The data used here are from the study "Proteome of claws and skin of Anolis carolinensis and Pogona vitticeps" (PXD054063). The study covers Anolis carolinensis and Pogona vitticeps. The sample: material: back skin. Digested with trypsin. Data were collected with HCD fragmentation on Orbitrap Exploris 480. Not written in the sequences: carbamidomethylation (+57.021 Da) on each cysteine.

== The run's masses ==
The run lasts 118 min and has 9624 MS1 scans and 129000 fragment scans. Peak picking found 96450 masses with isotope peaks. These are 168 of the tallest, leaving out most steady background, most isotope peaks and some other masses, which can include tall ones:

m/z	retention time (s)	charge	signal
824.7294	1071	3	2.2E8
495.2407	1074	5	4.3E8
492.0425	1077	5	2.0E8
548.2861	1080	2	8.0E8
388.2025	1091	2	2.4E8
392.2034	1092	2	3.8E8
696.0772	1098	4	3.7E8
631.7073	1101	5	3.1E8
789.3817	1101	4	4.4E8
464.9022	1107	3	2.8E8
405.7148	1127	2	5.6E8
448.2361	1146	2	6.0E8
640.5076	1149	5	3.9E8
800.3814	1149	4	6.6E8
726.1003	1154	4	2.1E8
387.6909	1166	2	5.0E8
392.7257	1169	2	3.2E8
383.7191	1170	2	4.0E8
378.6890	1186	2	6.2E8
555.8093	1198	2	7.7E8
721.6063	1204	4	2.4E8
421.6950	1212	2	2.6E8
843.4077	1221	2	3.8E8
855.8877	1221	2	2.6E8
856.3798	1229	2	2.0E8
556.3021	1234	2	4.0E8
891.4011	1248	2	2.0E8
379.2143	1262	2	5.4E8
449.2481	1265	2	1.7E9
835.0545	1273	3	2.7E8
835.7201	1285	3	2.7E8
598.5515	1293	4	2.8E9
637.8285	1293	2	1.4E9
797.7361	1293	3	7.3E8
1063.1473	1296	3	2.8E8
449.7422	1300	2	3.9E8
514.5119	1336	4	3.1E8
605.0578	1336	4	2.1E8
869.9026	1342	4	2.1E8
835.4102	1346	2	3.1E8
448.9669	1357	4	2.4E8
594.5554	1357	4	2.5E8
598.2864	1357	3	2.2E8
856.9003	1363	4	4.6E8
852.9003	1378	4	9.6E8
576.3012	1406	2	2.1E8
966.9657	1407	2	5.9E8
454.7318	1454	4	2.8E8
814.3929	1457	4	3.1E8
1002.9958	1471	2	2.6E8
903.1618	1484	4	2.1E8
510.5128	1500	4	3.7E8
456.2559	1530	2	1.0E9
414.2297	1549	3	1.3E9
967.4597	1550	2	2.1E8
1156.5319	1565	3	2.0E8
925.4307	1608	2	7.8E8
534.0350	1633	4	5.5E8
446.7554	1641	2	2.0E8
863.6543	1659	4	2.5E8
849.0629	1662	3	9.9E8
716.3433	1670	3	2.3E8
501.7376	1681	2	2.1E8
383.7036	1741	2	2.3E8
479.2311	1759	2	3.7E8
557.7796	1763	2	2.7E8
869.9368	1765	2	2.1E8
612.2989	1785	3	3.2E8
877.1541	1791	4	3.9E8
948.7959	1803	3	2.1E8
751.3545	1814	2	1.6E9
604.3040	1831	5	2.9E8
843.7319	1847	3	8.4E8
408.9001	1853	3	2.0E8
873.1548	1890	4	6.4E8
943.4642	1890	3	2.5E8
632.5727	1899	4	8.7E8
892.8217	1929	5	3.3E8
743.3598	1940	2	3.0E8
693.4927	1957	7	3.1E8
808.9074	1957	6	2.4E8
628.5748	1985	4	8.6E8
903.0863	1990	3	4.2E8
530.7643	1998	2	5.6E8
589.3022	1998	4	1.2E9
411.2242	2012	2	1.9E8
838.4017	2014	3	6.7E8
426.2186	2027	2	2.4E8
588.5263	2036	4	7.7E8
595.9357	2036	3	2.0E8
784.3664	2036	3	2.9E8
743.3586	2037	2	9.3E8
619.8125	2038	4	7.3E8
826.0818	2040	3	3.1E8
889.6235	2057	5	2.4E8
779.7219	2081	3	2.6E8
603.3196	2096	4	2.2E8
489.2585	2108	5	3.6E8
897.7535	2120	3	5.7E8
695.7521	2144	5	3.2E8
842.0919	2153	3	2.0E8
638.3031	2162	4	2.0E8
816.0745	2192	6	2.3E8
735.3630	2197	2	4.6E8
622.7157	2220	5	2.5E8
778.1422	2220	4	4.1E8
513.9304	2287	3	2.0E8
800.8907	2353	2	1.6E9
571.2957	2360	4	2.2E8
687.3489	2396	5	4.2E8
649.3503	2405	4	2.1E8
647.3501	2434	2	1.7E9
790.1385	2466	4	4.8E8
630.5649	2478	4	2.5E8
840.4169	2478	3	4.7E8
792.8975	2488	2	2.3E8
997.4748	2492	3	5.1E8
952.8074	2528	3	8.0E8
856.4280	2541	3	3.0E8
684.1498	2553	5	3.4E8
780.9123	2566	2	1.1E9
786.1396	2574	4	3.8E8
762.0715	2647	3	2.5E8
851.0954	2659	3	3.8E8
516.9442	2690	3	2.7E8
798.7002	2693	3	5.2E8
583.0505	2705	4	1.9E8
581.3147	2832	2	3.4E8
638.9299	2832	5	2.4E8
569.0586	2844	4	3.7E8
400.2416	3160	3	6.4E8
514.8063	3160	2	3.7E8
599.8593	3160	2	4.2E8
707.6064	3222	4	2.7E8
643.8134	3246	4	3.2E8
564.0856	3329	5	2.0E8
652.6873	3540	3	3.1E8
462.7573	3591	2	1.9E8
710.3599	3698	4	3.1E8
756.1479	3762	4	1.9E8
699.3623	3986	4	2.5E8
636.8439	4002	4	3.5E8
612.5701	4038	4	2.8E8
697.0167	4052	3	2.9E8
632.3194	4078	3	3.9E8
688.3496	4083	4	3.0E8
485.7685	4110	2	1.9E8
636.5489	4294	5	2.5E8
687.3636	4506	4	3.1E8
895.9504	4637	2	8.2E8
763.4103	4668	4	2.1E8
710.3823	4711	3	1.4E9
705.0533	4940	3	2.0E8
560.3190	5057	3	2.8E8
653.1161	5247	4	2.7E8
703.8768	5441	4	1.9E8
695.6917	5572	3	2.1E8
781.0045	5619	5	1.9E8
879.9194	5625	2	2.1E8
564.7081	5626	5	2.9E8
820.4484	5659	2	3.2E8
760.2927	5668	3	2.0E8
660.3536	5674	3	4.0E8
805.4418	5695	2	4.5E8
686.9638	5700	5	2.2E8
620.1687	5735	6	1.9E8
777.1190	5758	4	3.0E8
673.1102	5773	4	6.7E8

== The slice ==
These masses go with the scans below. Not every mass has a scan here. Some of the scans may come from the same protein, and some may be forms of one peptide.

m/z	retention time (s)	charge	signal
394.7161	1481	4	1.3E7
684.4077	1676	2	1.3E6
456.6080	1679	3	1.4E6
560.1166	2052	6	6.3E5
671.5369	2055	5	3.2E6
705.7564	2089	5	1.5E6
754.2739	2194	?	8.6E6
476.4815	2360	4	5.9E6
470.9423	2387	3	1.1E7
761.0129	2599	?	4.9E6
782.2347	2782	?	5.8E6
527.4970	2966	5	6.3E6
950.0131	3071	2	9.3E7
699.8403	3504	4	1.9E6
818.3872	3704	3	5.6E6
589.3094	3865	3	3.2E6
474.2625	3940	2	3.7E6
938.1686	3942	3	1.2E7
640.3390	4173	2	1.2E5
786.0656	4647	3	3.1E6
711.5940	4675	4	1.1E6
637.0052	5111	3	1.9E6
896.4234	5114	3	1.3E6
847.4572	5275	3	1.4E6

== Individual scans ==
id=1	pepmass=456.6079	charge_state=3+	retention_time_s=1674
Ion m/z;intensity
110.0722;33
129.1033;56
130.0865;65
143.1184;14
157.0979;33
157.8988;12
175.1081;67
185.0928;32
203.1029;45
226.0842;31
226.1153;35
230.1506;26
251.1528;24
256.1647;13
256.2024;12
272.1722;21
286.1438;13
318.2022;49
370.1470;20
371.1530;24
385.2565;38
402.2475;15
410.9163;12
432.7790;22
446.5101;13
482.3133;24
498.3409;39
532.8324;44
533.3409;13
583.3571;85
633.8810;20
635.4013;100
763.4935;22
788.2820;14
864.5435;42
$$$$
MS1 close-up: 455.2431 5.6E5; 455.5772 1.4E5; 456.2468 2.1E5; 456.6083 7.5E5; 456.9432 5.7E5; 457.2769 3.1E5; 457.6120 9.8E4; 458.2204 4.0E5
Candidate: TTTTVTKHILPR
ID confidence: 0.99
Fragment assignments: y(2) = 272.1722 | y(3) = 385.2565 | y(4) = 498.3409 | y(5) = 635.4013 | y(5)^2+ = 318.2022 | y(6) = 763.4935 | y(7) = 864.5435 | y(7)^2+ = 432.7790 | y(8)^2+ = 482.3133 | y(9)^2+ = 532.8324 | y(10)^2+ = 583.3571 | y(11)^2+ = 633.8810 | b(2) = 203.1029 | b(2)-18 = 185.0928 | b(3)-18 = 286.1438 | a(2) = 175.1081 | internal TK = 230.1506 | internal HI = 251.1528 | H immonium = 110.0722

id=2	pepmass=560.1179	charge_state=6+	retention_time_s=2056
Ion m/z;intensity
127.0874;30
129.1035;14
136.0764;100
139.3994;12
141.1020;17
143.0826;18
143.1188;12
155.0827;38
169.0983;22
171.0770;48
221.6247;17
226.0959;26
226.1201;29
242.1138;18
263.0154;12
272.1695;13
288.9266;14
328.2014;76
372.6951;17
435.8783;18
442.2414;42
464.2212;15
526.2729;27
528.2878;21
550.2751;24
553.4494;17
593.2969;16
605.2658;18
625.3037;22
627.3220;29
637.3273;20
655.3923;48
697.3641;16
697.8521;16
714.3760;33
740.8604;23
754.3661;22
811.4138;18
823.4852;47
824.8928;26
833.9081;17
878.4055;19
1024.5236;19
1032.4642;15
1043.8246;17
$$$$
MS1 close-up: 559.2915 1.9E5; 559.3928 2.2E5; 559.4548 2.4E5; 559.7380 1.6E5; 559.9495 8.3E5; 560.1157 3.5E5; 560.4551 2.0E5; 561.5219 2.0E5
Candidate: RSPGQTYTSAPASHGPAPYPGYSEAPAPASKPR isolated at M+2
ID confidence: 0.90
Fragment assignments: y(2) = 272.1695 | y(6) = 655.3923 | y(6)^2+ = 328.2014 | y(8) = 823.4852 | y(12)^2+ = 637.3273 | y(14)^2+ = 714.3760 | b(5) = 526.2729 | b(6) = 627.3220 | b(17)^2+ = 833.9081 | b(10)-17 = 1032.4642 | b(15)-18^2+ = 740.8604 | b(17)-18^2+ = 824.8928 | internal PG-28 = 127.0874 | internal AP-28 = 141.1020 | internal PG = 155.0827 | internal AP = 169.0983 | internal GPA = 226.1201 | internal SPG = 242.1138 | Y immonium = 136.0764

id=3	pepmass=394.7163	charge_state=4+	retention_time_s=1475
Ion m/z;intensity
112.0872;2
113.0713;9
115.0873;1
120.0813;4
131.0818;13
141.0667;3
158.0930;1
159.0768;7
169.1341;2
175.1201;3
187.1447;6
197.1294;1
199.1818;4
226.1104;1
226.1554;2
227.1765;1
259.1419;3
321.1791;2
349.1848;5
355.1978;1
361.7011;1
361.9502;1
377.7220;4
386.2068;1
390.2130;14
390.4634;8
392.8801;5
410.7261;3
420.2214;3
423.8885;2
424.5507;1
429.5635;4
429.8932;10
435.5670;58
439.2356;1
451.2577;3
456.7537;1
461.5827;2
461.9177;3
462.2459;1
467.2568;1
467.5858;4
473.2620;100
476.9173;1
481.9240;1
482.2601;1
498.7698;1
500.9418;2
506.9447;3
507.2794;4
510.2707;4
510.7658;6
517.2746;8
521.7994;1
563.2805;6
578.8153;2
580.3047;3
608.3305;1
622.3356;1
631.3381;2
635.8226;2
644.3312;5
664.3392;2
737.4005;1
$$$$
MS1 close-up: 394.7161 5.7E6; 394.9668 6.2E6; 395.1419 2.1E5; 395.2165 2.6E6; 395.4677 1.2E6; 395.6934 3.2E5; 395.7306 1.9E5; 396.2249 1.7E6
Candidate: GTIQRAERFPASSR
ID confidence: 0.99
Fragment assignments: y(1) = 175.1201 | y(3) = 349.1848 | y(4) = 420.2214 | y(5) = 517.2746 | y(5)^2+ = 259.1419 | y(6) = 664.3392 | y(7)^2+ = 410.7261 | y(9)^2+ = 510.7658 | y(10)^3+ = 392.8801 | y(11)^3+ = 435.5670 | y(12)^3+ = 473.2620 | y(12)^4+ = 355.1978 | y(13)^3+ = 506.9447 | b(2) = 159.0768 | b(8)^2+ = 456.7537 | b(10)^2+ = 578.8153 | y(1)-17 = 158.0930 | y(10)-17^2+ = 580.3047 | y(11)-17^2+ = 644.3312 | b(2)-18 = 141.0667 | a(2) = 131.0818 | precursor-18^4+ = 390.2130 | R-17 immonium = 112.0872 | F immonium = 120.0813 | precursor-18^4+ isotope = 390.4634 | y(13)^3+ isotope = 507.2794

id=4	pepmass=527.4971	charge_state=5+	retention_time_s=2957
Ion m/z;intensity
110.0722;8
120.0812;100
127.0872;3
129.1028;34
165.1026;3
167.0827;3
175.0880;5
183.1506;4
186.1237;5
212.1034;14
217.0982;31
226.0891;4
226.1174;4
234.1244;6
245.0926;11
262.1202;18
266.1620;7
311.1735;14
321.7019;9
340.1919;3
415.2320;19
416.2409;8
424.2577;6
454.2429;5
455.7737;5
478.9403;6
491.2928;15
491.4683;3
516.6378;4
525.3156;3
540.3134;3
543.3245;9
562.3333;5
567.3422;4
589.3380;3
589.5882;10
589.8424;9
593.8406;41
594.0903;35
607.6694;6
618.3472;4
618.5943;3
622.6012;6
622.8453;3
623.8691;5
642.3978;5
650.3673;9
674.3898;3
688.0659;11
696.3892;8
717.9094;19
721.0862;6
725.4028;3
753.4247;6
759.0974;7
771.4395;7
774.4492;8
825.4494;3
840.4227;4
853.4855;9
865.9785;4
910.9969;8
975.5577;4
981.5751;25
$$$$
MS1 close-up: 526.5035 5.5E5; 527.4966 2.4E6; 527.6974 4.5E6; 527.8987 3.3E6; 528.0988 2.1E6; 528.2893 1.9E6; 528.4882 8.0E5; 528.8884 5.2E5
Candidate: FNPNVLKDSALSTHKPIEVKGPGGK
ID confidence: 0.99
Fragment assignments: y(5) = 415.2320 | y(6) = 543.3245 | y(7) = 642.3978 | y(7)^2+ = 321.7019 | y(8) = 771.4395 | y(10) = 981.5751 | y(10)^2+ = 491.2928 | y(12)^2+ = 623.8691 | y(13)^2+ = 674.3898 | y(14)^2+ = 717.9094 | y(14)^3+ = 478.9403 | y(15)^2+ = 774.4492 | y(15)^3+ = 516.6378 | y(16)^3+ = 540.3134 | y(17)^2+ = 853.4855 | y(18)^2+ = 910.9969 | y(18)^3+ = 607.6694 | y(19)^3+ = 650.3673 | y(20)^3+ = 688.0659 | y(21)^3+ = 721.0862 | y(22)^3+ = 759.0974 | b(2) = 262.1202 | y(1)-18 = 129.1028 | y(2)-18 = 186.1237 | y(8)-18 = 753.4247 | b(2)-17 = 245.0926 | a(2) = 234.1244 | internal NP = 212.1034 | internal HK = 266.1620 | internal PNV = 311.1735 | internal PNVL = 424.2577 | internal STHK = 454.2429 | H immonium = 110.0722 | F immonium = 120.0812

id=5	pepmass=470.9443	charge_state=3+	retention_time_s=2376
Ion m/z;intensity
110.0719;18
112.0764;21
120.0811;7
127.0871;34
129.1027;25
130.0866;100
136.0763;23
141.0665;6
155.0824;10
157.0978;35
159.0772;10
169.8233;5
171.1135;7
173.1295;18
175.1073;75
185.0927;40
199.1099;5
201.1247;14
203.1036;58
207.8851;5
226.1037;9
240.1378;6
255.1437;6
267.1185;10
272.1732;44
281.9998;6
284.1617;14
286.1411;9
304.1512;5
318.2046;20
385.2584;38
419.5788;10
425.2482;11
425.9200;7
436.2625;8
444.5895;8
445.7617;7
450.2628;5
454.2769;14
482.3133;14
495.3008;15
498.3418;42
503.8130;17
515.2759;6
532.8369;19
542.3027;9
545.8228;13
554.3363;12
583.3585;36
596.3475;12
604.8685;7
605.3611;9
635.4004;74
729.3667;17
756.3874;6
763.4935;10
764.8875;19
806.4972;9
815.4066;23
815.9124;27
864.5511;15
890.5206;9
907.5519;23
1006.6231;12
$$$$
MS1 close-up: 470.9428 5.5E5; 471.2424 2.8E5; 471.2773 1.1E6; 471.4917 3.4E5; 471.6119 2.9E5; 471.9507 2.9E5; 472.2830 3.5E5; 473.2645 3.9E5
Against scan 1, the neutral mass is about 43.01 Da heavier. Shared peaks include that scan's b(2), y(2), y(3), y(4), y(5) and y(5)^2+. Moved by the same mass, divided by the ion's charge: that scan's y(6) to 806.4972, y(7) to 907.5519, y(7)^2+ to 454.2769, y(8)^2+ to 503.8130, y(9)^2+ to 554.3363.
Candidate: TTTTVTK(+43.01)HILPR
ID confidence: 0.90
Fragment assignments: y(2) = 272.1732 | y(3) = 385.2584 | y(4) = 498.3418 | y(5) = 635.4004 | y(5)^2+ = 318.2046 | y(6) = 806.4972 | y(7) = 907.5519 | y(7)^2+ = 454.2769 | y(8) = 1006.6231 | y(8)^2+ = 503.8130 | y(9)^2+ = 554.3363 | y(10)^2+ = 604.8685 | b(2) = 203.1036 | b(3) = 304.1512 | y(2)-17 = 255.1437 | y(7)-17 = 890.5206 | y(7)-17^2+ = 445.7617 | y(8)-17^2+ = 495.3008 | y(9)-17^2+ = 545.8228 | y(10)-17^2+ = 596.3475 | b(2)-18 = 185.0927 | b(3)-18 = 286.1411 | a(2) = 175.1073 | internal TV-28 = 173.1295 | internal TV = 201.1247 | H immonium = 110.0719

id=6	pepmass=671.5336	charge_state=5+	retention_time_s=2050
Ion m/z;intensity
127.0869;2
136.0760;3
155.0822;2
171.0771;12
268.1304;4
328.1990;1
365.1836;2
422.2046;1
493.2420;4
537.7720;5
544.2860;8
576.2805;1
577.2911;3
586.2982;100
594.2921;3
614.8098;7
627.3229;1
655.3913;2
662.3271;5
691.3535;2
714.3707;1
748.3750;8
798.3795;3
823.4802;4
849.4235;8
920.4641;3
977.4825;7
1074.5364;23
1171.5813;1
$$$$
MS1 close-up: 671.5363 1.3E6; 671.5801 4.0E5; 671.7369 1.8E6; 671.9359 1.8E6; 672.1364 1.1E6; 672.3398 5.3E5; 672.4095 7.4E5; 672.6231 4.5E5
Candidate: RSPGQTYTSAPASHGPAPYPGYSEAPAPASKPR
ID confidence: 0.60
Other contenders: something else (confidence 0.40)
Fragment assignments: y(6) = 655.3913 | y(6)^2+ = 328.1990 | y(8) = 823.4802 | y(14)^2+ = 714.3707 | b(6) = 627.3229 | b(16)^2+ = 798.3795 | Y immonium = 136.0760

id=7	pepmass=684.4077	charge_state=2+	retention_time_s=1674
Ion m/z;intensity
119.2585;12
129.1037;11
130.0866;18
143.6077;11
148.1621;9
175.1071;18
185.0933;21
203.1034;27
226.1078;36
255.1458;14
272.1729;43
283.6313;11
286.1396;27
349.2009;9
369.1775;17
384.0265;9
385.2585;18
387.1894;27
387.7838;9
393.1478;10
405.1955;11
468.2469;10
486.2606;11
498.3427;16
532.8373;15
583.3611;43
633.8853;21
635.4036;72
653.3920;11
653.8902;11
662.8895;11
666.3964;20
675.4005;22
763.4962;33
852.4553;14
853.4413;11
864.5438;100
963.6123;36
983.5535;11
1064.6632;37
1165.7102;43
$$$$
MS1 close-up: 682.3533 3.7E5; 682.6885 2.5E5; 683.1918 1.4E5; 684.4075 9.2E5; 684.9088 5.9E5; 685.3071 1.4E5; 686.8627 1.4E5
The same neutral mass as scan 1, at another charge and at about the same time. Shared peaks include that scan's y(3), y(4), y(5), y(6), y(7), y(9)^2+, y(10)^2+ and y(11)^2+.
Candidate: TTTTVTKHILPR
ID confidence: 0.99
Fragment assignments: y(2) = 272.1729 | y(3) = 385.2585 | y(4) = 498.3427 | y(5) = 635.4036 | y(6) = 763.4962 | y(7) = 864.5438 | y(8) = 963.6123 | y(9) = 1064.6632 | y(9)^2+ = 532.8373 | y(10) = 1165.7102 | y(10)^2+ = 583.3611 | y(11)^2+ = 633.8853 | b(2) = 203.1034 | b(4) = 405.1955 | b(9) = 983.5535 | y(2)-17 = 255.1458 | b(2)-18 = 185.0933 | b(3)-18 = 286.1396 | b(4)-18 = 387.1894 | b(5)-18 = 486.2606 | b(8)-18 = 852.4553 | b(8)-17 = 853.4413 | a(2) = 175.1071 | precursor-18^2+ = 675.4005

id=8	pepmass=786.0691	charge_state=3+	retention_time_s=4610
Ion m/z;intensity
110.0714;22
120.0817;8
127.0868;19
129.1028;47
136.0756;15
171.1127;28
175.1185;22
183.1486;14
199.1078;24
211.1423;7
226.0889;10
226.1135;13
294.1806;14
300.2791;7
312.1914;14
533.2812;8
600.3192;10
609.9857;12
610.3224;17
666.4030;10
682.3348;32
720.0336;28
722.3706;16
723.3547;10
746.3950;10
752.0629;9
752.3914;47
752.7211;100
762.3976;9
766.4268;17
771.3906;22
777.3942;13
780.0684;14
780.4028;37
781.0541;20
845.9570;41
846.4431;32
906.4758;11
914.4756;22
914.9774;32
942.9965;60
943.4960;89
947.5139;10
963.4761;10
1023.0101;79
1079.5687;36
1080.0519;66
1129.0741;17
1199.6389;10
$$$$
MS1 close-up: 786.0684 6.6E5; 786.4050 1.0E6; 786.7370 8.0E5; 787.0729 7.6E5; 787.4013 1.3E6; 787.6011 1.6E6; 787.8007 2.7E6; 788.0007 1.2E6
Candidate: TPLCGHCNSIIRGPFLVAMGR
ID confidence: 0.90
Fragment assignments: y(1) = 175.1185 | y(5) = 533.2812 | y(9) = 947.5139 | y(15)^2+ = 845.9570 | y(16)^2+ = 914.4756 | y(17)^2+ = 942.9965 | y(18)^2+ = 1023.0101 | y(18)^3+ = 682.3348 | y(19)^3+ = 720.0336 | b(2) = 199.1078 | b(3) = 312.1914 | b(3)-18 = 294.1806 | a(2) = 171.1127 | precursor-18^3+ = 780.0684 | precursor-17^3+ = 780.4028 | H immonium = 110.0714 | F immonium = 120.0817 | y(16)^2+ isotope = 914.9774 | y(17)^2+ isotope = 943.4960

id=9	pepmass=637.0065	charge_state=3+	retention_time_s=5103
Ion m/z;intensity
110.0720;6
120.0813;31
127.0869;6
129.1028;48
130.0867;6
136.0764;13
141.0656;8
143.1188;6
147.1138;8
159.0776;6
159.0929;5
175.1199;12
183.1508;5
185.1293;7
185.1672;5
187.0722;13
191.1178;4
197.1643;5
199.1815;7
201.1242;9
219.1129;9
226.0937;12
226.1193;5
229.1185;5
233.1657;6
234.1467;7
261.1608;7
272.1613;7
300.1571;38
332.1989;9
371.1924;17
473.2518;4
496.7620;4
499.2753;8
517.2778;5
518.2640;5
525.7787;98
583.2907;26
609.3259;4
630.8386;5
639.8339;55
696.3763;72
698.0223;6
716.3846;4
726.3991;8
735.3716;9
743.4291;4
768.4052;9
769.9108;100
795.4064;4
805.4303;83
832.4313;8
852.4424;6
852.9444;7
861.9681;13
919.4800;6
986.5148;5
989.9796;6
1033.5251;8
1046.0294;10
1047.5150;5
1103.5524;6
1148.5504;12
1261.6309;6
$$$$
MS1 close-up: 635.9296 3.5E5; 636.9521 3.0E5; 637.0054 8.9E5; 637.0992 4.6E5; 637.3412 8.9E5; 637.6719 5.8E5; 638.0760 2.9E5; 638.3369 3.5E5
Candidate: ADIAFLIDGSYNIGQRR
ID confidence: 0.99
Fragment assignments: y(1) = 175.1199 | y(6) = 743.4291 | y(9)^2+ = 525.7787 | y(10)^2+ = 583.2907 | y(11)^2+ = 639.8339 | y(12)^2+ = 696.3763 | y(13)^2+ = 769.9108 | y(14)^2+ = 805.4303 | y(15)^2+ = 861.9681 | y(16)^2+ = 919.4800 | b(2) = 187.0722 | b(3) = 300.1571 | b(4) = 371.1924 | b(5) = 518.2640 | y(4)-17 = 499.2753 | y(6)-17 = 726.3991 | y(9)-17 = 1033.5251 | y(11)-17 = 1261.6309 | a(2) = 159.0776 | a(3) = 272.1613 | internal IA = 185.1293 | internal AF-28 = 191.1178 | internal DI-28 = 201.1242 | internal AF = 219.1129 | internal DI = 229.1185 | internal FL-28 = 233.1657 | internal FL = 261.1608 | internal IAF = 332.1989 | F immonium = 120.0813 | Y immonium = 136.0764

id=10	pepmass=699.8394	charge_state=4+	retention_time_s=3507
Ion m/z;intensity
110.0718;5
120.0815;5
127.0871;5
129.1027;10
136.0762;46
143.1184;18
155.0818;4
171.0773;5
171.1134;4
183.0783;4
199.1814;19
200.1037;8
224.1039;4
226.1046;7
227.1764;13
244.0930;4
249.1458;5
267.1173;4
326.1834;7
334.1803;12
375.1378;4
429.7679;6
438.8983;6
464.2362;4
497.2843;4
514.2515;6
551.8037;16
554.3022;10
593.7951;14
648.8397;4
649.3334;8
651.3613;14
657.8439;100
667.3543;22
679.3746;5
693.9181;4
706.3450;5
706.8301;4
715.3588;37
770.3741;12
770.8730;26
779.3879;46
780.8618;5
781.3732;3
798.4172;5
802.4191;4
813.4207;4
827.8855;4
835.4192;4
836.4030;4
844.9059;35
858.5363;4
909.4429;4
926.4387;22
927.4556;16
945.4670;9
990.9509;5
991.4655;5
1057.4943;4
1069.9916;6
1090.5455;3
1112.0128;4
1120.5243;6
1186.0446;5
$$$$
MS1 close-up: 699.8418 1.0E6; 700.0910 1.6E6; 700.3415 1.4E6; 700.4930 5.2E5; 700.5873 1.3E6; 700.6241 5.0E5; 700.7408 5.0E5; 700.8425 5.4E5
Candidate: ILAQMTGTEYMQDPDEDALRRASGK
ID confidence: 0.99
Fragment assignments: y(8) = 858.5363 | y(8)^2+ = 429.7679 | y(10)^2+ = 551.8037 | y(12)^2+ = 657.8439 | y(12)^3+ = 438.8983 | y(13)^2+ = 715.3588 | y(14)^2+ = 779.3879 | y(15)^2+ = 844.9059 | y(16)^2+ = 926.4387 | y(17)^2+ = 990.9509 | y(19)^2+ = 1069.9916 | y(20)^2+ = 1120.5243 | y(21)^2+ = 1186.0446 | b(2) = 227.1764 | b(9) = 945.4670 | y(1)-18 = 129.1027 | y(12)-18^2+ = 648.8397 | y(12)-17^2+ = 649.3334 | y(13)-18^2+ = 706.3450 | y(14)-18^2+ = 770.3741 | y(14)-17^2+ = 770.8730 | y(15)-17^2+ = 836.4030 | y(20)-17^2+ = 1112.0128 | b(8)-18 = 798.4172 | b(9)-18 = 927.4556 | a(2) = 199.1814 | internal AQ = 200.1037 | internal QD = 244.0930 | Y immonium = 136.0762

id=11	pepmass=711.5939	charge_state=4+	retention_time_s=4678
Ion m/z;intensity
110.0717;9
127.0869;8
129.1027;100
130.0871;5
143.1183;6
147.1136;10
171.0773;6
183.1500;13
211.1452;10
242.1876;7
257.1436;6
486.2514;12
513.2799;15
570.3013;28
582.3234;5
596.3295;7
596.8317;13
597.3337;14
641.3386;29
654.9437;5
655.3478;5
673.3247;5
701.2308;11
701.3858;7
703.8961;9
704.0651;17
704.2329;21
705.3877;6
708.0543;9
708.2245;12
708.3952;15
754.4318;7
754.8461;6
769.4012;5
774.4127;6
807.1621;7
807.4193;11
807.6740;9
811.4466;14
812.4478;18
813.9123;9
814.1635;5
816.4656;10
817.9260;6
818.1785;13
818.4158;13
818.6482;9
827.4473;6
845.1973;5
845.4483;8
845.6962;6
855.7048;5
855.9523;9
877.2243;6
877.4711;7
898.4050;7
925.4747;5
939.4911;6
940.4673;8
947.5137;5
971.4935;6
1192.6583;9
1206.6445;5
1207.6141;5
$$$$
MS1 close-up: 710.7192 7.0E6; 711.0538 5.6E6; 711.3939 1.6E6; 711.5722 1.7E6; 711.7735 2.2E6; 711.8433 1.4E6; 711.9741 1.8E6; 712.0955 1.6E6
Candidate: SFRILAQMTGTEYMQDPDEDALRR
ID confidence: 0.90
Fragment assignments: y(8) = 971.4935 | y(8)^2+ = 486.2514 | y(11)^2+ = 673.3247 | y(12)^2+ = 754.8461 | y(15)^2+ = 898.4050 | b(7) = 816.4656 | b(8) = 947.5137 | b(11) = 1206.6445

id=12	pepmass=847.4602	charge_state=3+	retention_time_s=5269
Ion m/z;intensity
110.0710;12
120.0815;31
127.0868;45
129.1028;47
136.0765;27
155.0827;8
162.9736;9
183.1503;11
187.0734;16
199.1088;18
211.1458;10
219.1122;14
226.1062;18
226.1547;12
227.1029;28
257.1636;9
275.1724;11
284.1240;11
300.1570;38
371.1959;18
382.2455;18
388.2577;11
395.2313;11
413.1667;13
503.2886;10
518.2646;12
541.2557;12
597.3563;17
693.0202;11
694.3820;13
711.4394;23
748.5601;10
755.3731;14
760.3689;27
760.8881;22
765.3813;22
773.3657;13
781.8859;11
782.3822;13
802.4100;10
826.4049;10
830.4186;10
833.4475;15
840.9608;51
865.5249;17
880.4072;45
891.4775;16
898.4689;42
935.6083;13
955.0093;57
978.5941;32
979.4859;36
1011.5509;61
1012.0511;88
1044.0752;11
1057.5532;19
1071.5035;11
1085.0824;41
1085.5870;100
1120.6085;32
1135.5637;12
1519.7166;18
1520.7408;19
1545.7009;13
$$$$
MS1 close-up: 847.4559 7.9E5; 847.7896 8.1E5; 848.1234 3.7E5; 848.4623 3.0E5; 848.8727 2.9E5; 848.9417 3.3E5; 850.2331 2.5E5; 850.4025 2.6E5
Candidate: ADIAFLIDGSYNIGQRRFNLQK isolated at M+1
ID confidence: 0.90
Fragment assignments: y(2) = 275.1724 | y(3) = 388.2577 | y(14)^2+ = 840.9608 | y(15)^2+ = 898.4689 | y(16)^2+ = 955.0093 | y(17)^2+ = 1011.5509 | y(18)^2+ = 1085.0824 | y(19)^2+ = 1120.6085 | b(2) = 187.0734 | b(3) = 300.1570 | b(4) = 371.1959 | b(5) = 518.2646 | y(1)-18 = 129.1028 | y(2)-18 = 257.1636 | F immonium = 120.0815 | Y immonium = 136.0765 | y(17)^2+ isotope = 1012.0511 | y(18)^2+ isotope = 1085.5870

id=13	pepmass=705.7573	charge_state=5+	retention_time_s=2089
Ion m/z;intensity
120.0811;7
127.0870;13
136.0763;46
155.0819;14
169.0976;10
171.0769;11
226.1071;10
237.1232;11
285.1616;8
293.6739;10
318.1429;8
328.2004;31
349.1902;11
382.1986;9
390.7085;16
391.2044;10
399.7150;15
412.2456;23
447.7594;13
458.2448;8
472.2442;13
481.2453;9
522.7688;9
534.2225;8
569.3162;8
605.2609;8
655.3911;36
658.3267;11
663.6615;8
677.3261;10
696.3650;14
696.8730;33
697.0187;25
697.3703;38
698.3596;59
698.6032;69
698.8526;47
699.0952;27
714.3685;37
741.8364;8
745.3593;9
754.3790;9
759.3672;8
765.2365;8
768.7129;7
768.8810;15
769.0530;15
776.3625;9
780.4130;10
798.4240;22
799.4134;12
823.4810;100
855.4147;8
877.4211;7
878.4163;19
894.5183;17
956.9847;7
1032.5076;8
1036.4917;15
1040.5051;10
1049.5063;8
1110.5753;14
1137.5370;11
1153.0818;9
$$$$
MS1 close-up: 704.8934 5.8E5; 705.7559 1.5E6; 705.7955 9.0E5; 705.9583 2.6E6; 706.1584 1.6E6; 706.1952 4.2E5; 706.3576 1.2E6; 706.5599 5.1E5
Candidate: K(+43.01)RSPGQTYTSAPASHGPAPYPGYSEAPAPASKPR
ID confidence: 0.20
Other contenders: (+43.01)-KRSPGQTYTSAPASHGPAPYPGYSEAPAPASKPR (confidence 0.20); something else (confidence 0.60)
The fragments leave the site open.
Fragment assignments (first sequence): y(6) = 655.3911 | y(6)^2+ = 328.2004 | y(8) = 823.4810 | y(8)^2+ = 412.2456 | y(9) = 894.5183 | y(9)^2+ = 447.7594 | y(11) = 1110.5753 | y(14)^2+ = 714.3685 | y(19)^2+ = 956.9847 | y(23)^2+ = 1153.0818 | y(23)^3+ = 769.0530 | y(26)^3+ = 855.4147 | b(5) = 569.3162 | b(5)^2+ = 285.1616 | b(6) = 697.3703 | b(6)^2+ = 349.1902 | b(7) = 798.4240 | b(7)^2+ = 399.7150 | b(8)^2+ = 481.2453 | b(20)^2+ = 1049.5063 | b(7)-18 = 780.4130 | b(7)-18^2+ = 390.7085 | b(7)-17^2+ = 391.2044 | b(8)-18^2+ = 472.2442 | b(9)-18^2+ = 522.7688 | b(20)-18^2+ = 1040.5051 | internal PG-28 = 127.0870 | internal PG = 155.0819 | internal AP = 169.0976 | internal YPG = 318.1429 | internal PGYSE = 534.2225 | internal PGYSEA = 605.2609 | Y immonium = 136.0763

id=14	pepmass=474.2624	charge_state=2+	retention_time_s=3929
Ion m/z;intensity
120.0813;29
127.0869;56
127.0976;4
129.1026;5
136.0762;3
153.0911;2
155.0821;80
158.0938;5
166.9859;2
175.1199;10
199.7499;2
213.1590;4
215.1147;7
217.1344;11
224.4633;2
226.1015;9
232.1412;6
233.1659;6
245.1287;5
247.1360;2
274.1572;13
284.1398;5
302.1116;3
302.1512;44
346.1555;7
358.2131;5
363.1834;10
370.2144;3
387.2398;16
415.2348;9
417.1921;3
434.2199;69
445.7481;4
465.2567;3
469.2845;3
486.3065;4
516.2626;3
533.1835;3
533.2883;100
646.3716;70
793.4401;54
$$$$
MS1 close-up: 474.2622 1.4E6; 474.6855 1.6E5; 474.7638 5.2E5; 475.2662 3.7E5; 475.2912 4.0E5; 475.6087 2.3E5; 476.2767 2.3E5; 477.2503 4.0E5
Candidate: GPFLVAMGR
ID confidence: 0.99
Fragment assignments: y(1) = 175.1199 | y(2) = 232.1412 | y(3) = 363.1834 | y(4) = 434.2199 | y(5) = 533.2883 | y(6) = 646.3716 | y(7) = 793.4401 | y(8)^2+ = 445.7481 | b(2) = 155.0821 | b(3) = 302.1512 | b(4) = 415.2348 | y(1)-17 = 158.0938 | y(2)-17 = 215.1147 | y(3)-17 = 346.1555 | y(4)-17 = 417.1921 | y(5)-17 = 516.2626 | b(3)-18 = 284.1398 | a(2) = 127.0869 | a(3) = 274.1572 | a(4) = 387.2398 | precursor-18^2+ = 465.2567 | internal LV = 213.1590 | internal PF-28 = 217.1344 | internal PF = 245.1287 | internal PFL = 358.2131 | F immonium = 120.0813

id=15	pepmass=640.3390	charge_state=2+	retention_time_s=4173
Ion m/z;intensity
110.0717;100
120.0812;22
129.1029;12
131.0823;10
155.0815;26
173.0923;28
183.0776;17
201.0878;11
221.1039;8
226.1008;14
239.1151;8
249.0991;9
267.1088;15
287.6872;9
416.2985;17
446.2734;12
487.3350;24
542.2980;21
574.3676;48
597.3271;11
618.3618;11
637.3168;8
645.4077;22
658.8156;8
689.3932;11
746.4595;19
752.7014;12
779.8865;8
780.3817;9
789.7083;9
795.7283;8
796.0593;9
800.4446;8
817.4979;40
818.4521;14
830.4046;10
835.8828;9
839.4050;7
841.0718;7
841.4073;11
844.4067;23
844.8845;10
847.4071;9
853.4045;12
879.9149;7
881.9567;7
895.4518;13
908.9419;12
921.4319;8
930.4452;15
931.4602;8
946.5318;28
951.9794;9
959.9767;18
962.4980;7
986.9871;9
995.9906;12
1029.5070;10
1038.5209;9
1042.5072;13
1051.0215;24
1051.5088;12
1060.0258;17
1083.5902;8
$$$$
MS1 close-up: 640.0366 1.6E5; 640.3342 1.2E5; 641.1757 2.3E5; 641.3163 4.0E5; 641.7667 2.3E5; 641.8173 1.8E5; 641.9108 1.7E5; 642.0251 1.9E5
Candidate: EAETQFKSALR
ID confidence: 0.50
Other contenders: something else (confidence 0.50)
Fragment assignments: y(4) = 446.2734 | y(5) = 574.3676 | y(5)^2+ = 287.6872 | b(2) = 201.0878 | b(8) = 921.4319 | b(2)-18 = 183.0776 | a(2) = 173.0923 | F immonium = 120.0812

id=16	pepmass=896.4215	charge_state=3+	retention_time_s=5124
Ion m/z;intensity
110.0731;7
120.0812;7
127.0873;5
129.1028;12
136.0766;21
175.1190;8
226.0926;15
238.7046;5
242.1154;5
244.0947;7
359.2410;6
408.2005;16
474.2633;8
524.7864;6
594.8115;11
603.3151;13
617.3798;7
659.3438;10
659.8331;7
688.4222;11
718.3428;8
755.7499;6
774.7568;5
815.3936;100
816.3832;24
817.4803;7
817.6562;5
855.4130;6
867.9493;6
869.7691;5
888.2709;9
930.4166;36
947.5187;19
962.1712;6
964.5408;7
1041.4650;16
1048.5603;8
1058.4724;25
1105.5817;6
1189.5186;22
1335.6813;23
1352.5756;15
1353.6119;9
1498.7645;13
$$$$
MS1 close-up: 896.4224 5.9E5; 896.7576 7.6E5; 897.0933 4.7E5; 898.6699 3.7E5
Compared with scan 11, the neutral mass is about 156.10 Da lighter. The peaks in common include that scan's b(8). Shifted by that mass, divided by the ion's charge: scan 11's y(8) to 815.3936 (y(7) here), y(8)^2+ to 408.2005 (y(7)^2+ here).
Candidate: SFRILAQMTGTEYMQDPDEDALR
ID confidence: 0.99
Fragment assignments: y(1) = 175.1190 | y(3) = 359.2410 | y(4) = 474.2633 | y(5) = 603.3151 | y(6) = 718.3428 | y(7) = 815.3936 | y(7)^2+ = 408.2005 | y(8) = 930.4166 | y(9) = 1058.4724 | y(10) = 1189.5186 | y(11) = 1352.5756 | b(5) = 617.3798 | b(6) = 688.4222 | b(8) = 947.5187 | b(9) = 1048.5603 | b(9)^2+ = 524.7864 | b(10) = 1105.5817 | b(12) = 1335.6813 | b(13) = 1498.7645 | y(9)-17 = 1041.4650 | b(11)-18^2+ = 594.8115 | b(12)-18^2+ = 659.3438 | b(12)-17^2+ = 659.8331 | internal QD = 244.0947 | F immonium = 120.0812 | Y immonium = 136.0766

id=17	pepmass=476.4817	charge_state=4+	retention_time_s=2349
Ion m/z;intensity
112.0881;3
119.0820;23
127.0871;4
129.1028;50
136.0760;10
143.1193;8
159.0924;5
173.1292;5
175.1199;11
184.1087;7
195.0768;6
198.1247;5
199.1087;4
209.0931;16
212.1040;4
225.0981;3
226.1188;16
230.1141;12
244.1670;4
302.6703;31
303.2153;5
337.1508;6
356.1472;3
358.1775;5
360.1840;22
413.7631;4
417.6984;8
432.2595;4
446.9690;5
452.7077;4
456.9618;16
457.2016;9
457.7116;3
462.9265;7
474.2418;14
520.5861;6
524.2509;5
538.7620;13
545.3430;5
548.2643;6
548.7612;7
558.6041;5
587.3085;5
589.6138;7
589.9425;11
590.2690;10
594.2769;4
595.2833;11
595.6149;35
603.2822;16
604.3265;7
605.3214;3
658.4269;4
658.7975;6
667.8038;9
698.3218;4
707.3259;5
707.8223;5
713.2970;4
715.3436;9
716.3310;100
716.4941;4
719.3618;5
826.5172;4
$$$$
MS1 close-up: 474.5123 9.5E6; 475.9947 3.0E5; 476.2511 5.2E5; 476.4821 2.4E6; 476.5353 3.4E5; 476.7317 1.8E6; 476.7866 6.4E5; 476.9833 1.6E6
Candidate: TQNKPEEELDDWSRR
ID confidence: 0.99
Fragment assignments: y(1) = 175.1199 | y(4)^2+ = 302.6703 | y(5) = 719.3618 | y(5)^2+ = 360.1840 | y(6)^2+ = 417.6984 | y(7)^2+ = 474.2418 | y(8)^2+ = 538.7620 | y(9)^2+ = 603.2822 | y(10)^2+ = 667.8038 | y(11)^2+ = 716.3310 | y(12)^3+ = 520.5861 | y(13)^3+ = 558.6041 | b(2) = 230.1141 | y(4)-17 = 587.3085 | y(9)-18^2+ = 594.2769 | y(10)-18^2+ = 658.7975 | y(11)-18^2+ = 707.3259 | y(11)-17^2+ = 707.8223 | b(2)-18 = 212.1040 | internal PEE = 356.1472 | internal PEEELD = 713.2970 | R-17 immonium = 112.0881 | W immonium = 159.0924

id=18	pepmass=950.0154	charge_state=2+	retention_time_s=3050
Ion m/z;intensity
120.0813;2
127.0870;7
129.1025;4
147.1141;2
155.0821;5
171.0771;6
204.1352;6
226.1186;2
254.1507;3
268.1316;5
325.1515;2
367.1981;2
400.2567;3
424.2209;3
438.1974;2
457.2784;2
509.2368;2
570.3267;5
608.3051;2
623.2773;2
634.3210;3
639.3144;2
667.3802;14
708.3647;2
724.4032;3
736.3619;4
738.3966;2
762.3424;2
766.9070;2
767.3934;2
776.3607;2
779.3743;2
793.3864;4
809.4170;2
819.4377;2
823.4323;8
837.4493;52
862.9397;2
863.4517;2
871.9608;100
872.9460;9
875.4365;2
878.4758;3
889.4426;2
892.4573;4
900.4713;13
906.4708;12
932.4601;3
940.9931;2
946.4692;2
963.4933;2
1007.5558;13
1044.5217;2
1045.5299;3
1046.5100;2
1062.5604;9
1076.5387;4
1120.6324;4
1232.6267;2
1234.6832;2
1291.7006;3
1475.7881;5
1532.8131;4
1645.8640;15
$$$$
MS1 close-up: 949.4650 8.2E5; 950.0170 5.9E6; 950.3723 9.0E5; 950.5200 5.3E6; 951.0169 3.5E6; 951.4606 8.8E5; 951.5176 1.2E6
Candidate: GPLPDQGAAVAAFKQSVSR
ID confidence: 0.50
Other contenders: something else (confidence 0.50)
Fragment assignments: y(12) = 1234.6832 | y(13) = 1291.7006 | b(2) = 155.0821 | b(6) = 608.3051 | b(8) = 736.3619 | b(10) = 906.4708 | b(17)^2+ = 819.4377 | b(18)^2+ = 862.9397 | b(10)-17 = 889.4426 | a(2) = 127.0870 | a(8) = 708.3647 | a(10) = 878.4758 | precursor-18^2+ = 940.9931 | F immonium = 120.0813

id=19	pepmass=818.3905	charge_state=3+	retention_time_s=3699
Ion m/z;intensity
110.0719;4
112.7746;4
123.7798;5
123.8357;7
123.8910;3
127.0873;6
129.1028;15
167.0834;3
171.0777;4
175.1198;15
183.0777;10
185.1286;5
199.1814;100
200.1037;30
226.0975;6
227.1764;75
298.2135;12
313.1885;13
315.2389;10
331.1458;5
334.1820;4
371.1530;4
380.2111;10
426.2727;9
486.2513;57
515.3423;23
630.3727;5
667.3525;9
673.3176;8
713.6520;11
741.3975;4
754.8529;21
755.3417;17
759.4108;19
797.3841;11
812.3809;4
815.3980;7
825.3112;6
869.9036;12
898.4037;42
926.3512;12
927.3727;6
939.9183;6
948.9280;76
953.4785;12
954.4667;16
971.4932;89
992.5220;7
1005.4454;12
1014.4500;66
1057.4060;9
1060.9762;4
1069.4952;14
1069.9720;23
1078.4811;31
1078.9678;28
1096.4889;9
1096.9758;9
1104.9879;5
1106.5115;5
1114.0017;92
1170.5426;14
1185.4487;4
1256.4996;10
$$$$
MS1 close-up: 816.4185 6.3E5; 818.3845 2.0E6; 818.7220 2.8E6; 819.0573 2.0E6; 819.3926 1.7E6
Relative to scan 10, the neutral mass is about 343.18 Da lighter. Recurring here: that scan's b(2). Moved by the same mass, divided by the ion's charge: scan 10's y(10)^2+ to 380.2111 (y(6)^2+ here), y(12)^2+ to 486.2513 (y(8)^2+ here), y(15)^2+ to 673.3176 (y(11)^2+ here), y(16)^2+ to 754.8529 (y(12)^2+ here), y(19)^2+ to 898.4037 (y(15)^2+ here).
Candidate: ILAQMTGTEYMQDPDEDALRR
ID confidence: 0.99
Fragment assignments: y(1) = 175.1198 | y(4) = 515.3423 | y(5) = 630.3727 | y(6) = 759.4108 | y(6)^2+ = 380.2111 | y(8) = 971.4932 | y(8)^2+ = 486.2513 | y(11)^2+ = 673.3176 | y(12)^2+ = 754.8529 | y(14)^2+ = 869.9036 | y(15)^2+ = 898.4037 | y(16)^2+ = 948.9280 | y(17)^2+ = 1014.4500 | y(18)^2+ = 1078.4811 | y(19)^2+ = 1114.0017 | y(20)^2+ = 1170.5426 | b(2) = 227.1764 | b(3) = 298.2135 | b(4) = 426.2727 | y(6)-18 = 741.3975 | y(8)-18 = 953.4785 | y(8)-17 = 954.4667 | y(9)-17 = 1069.4952 | y(16)-18^2+ = 939.9183 | y(17)-18^2+ = 1005.4454 | y(18)-17^2+ = 1069.9720 | y(19)-18^2+ = 1104.9879 | a(2) = 199.1814 | precursor-18^3+ = 812.3809 | internal LA = 185.1286 | internal AQ = 200.1037 | internal LAQ = 313.1885 | internal AQM = 331.1458

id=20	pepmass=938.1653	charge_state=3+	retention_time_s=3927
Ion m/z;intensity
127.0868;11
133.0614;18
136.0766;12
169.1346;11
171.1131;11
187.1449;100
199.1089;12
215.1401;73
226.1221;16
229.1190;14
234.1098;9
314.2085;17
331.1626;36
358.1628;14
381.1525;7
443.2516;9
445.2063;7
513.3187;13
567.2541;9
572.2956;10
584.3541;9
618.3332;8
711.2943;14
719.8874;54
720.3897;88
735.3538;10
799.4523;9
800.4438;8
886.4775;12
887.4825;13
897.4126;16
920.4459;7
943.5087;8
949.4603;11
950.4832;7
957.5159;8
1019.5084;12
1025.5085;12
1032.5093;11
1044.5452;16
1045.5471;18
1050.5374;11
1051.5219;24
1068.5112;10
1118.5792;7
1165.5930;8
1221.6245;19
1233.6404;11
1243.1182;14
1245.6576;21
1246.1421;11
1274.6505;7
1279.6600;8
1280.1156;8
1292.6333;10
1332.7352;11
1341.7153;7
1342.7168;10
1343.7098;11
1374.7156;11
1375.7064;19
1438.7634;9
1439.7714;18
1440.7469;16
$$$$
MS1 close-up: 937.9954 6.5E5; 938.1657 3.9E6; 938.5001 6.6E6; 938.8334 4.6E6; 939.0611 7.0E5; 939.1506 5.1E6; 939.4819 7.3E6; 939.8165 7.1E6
Candidate: GAPVPPPPASAPAYTPPSISASSQAPAVAR
ID confidence: 0.90
Fragment assignments: y(5) = 513.3187 | y(6) = 584.3541 | y(8) = 799.4523 | y(9) = 886.4775 | y(10) = 957.5159 | y(11) = 1044.5452 | y(14) = 1341.7153 | y(15) = 1438.7634 | y(15)^2+ = 719.8874 | y(22)^2+ = 1050.5374 | y(28)^2+ = 1342.7168 | b(3) = 226.1221 | b(15) = 1374.7156 | Y immonium = 136.0766 | y(15)^2+ isotope = 720.3897 | y(9) isotope = 887.4825 | y(11) isotope = 1045.5471

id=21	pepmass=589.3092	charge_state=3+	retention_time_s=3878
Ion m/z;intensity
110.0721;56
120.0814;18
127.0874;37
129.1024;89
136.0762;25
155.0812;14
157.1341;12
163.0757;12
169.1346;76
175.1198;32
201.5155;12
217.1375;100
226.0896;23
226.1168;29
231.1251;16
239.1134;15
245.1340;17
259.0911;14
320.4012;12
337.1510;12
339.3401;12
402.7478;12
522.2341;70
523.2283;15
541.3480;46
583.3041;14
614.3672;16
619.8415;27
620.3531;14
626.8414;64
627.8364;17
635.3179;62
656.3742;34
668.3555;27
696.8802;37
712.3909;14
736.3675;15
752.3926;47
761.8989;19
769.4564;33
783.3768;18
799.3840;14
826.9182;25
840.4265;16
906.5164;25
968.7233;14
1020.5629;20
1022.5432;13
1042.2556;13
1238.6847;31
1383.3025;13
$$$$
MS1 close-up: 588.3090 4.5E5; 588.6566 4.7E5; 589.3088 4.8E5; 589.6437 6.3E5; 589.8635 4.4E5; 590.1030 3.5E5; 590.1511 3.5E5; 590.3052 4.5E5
Candidate: IMEGPAFNHLDAPVVR
ID confidence: 0.99
Fragment assignments: y(1) = 175.1198 | y(5) = 541.3480 | y(6) = 656.3742 | y(7) = 769.4564 | y(8) = 906.5164 | y(9) = 1020.5629 | y(11) = 1238.6847 | y(11)^2+ = 619.8415 | y(12)^2+ = 668.3555 | y(13)^2+ = 696.8802 | y(15)^2+ = 826.9182 | b(2) = 245.1340 | y(14)-18^2+ = 752.3926 | a(2) = 217.1375 | precursor-18^3+ = 583.3041 | internal GP-28 = 127.0874 | internal GP = 155.0812 | H immonium = 110.0721 | F immonium = 120.0814

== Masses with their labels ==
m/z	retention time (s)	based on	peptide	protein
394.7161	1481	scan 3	GTIQRAERFPASSR	LDB3
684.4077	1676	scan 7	TTTTVTKHILPR	LDB3
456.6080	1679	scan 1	TTTTVTKHILPR	LDB3
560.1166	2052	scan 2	RSPGQTYTSAPASHGPAPYPGYSEAPAPASKPR isolated at M+2	LDB3
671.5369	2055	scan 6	RSPGQTYTSAPASHGPAPYPGYSEAPAPASKPR (uncertain)	LDB3, if the peptide is right
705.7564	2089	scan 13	K(+43.01)RSPGQTYTSAPASHGPAPYPGYSEAPAPASKPR (only a guess)	LDB3, if the peptide is right
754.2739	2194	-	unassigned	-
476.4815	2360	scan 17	TQNKPEEELDDWSRR	LDB3
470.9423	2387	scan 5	TTTTVTK(+43.01)HILPR	LDB3
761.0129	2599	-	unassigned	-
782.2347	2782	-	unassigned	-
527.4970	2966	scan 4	FNPNVLKDSALSTHKPIEVKGPGGK	LDB3
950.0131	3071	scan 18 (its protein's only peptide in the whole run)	GPLPDQGAAVAAFKQSVSR (only a guess)	EPS8, if the peptide is right (rests on one peptide)
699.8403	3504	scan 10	ILAQMTGTEYMQDPDEDALRRASGK	LDB3
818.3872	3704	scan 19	ILAQMTGTEYMQDPDEDALRR	LDB3
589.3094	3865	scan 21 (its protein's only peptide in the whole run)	IMEGPAFNHLDAPVVR	PDHB (rests on one peptide)
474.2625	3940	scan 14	GPFLVAMGR	LDB3
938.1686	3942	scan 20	GAPVPPPPASAPAYTPPSISASSQAPAVAR	LDB3
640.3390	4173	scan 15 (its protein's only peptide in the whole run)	EAETQFKSALR (only a guess)	TTC8, if the peptide is right (rests on one peptide)
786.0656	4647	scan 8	TPLCGHCNSIIRGPFLVAMGR	LDB3
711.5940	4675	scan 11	SFRILAQMTGTEYMQDPDEDALRR	LDB3
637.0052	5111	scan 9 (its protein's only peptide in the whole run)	ADIAFLIDGSYNIGQRR	COCH (rests on one peptide)
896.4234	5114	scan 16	SFRILAQMTGTEYMQDPDEDALR	LDB3
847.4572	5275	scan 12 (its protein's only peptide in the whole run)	ADIAFLIDGSYNIGQRRFNLQK isolated at M+1	COCH (rests on one peptide)

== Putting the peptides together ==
- Scans 1, 2, 3, 4, 5, 7, 8, 10, 11, 14, 16, 17, 19 and 20: 12 peptides of LIM domain-binding protein 3 isoform X5 (LDB3, A0A6J0UQT4). These scans cover residues 122-146, 210-224, 232-259, 411-443 and 505-581 of its 740 residues. Scans 6 and 13 may belong here too.
- Scans 9 and 12: 2 peptides of Cochlin (COCH, G1KQD9, Anolis carolinensis). These scans cover residues 157-178 of its 543 residues.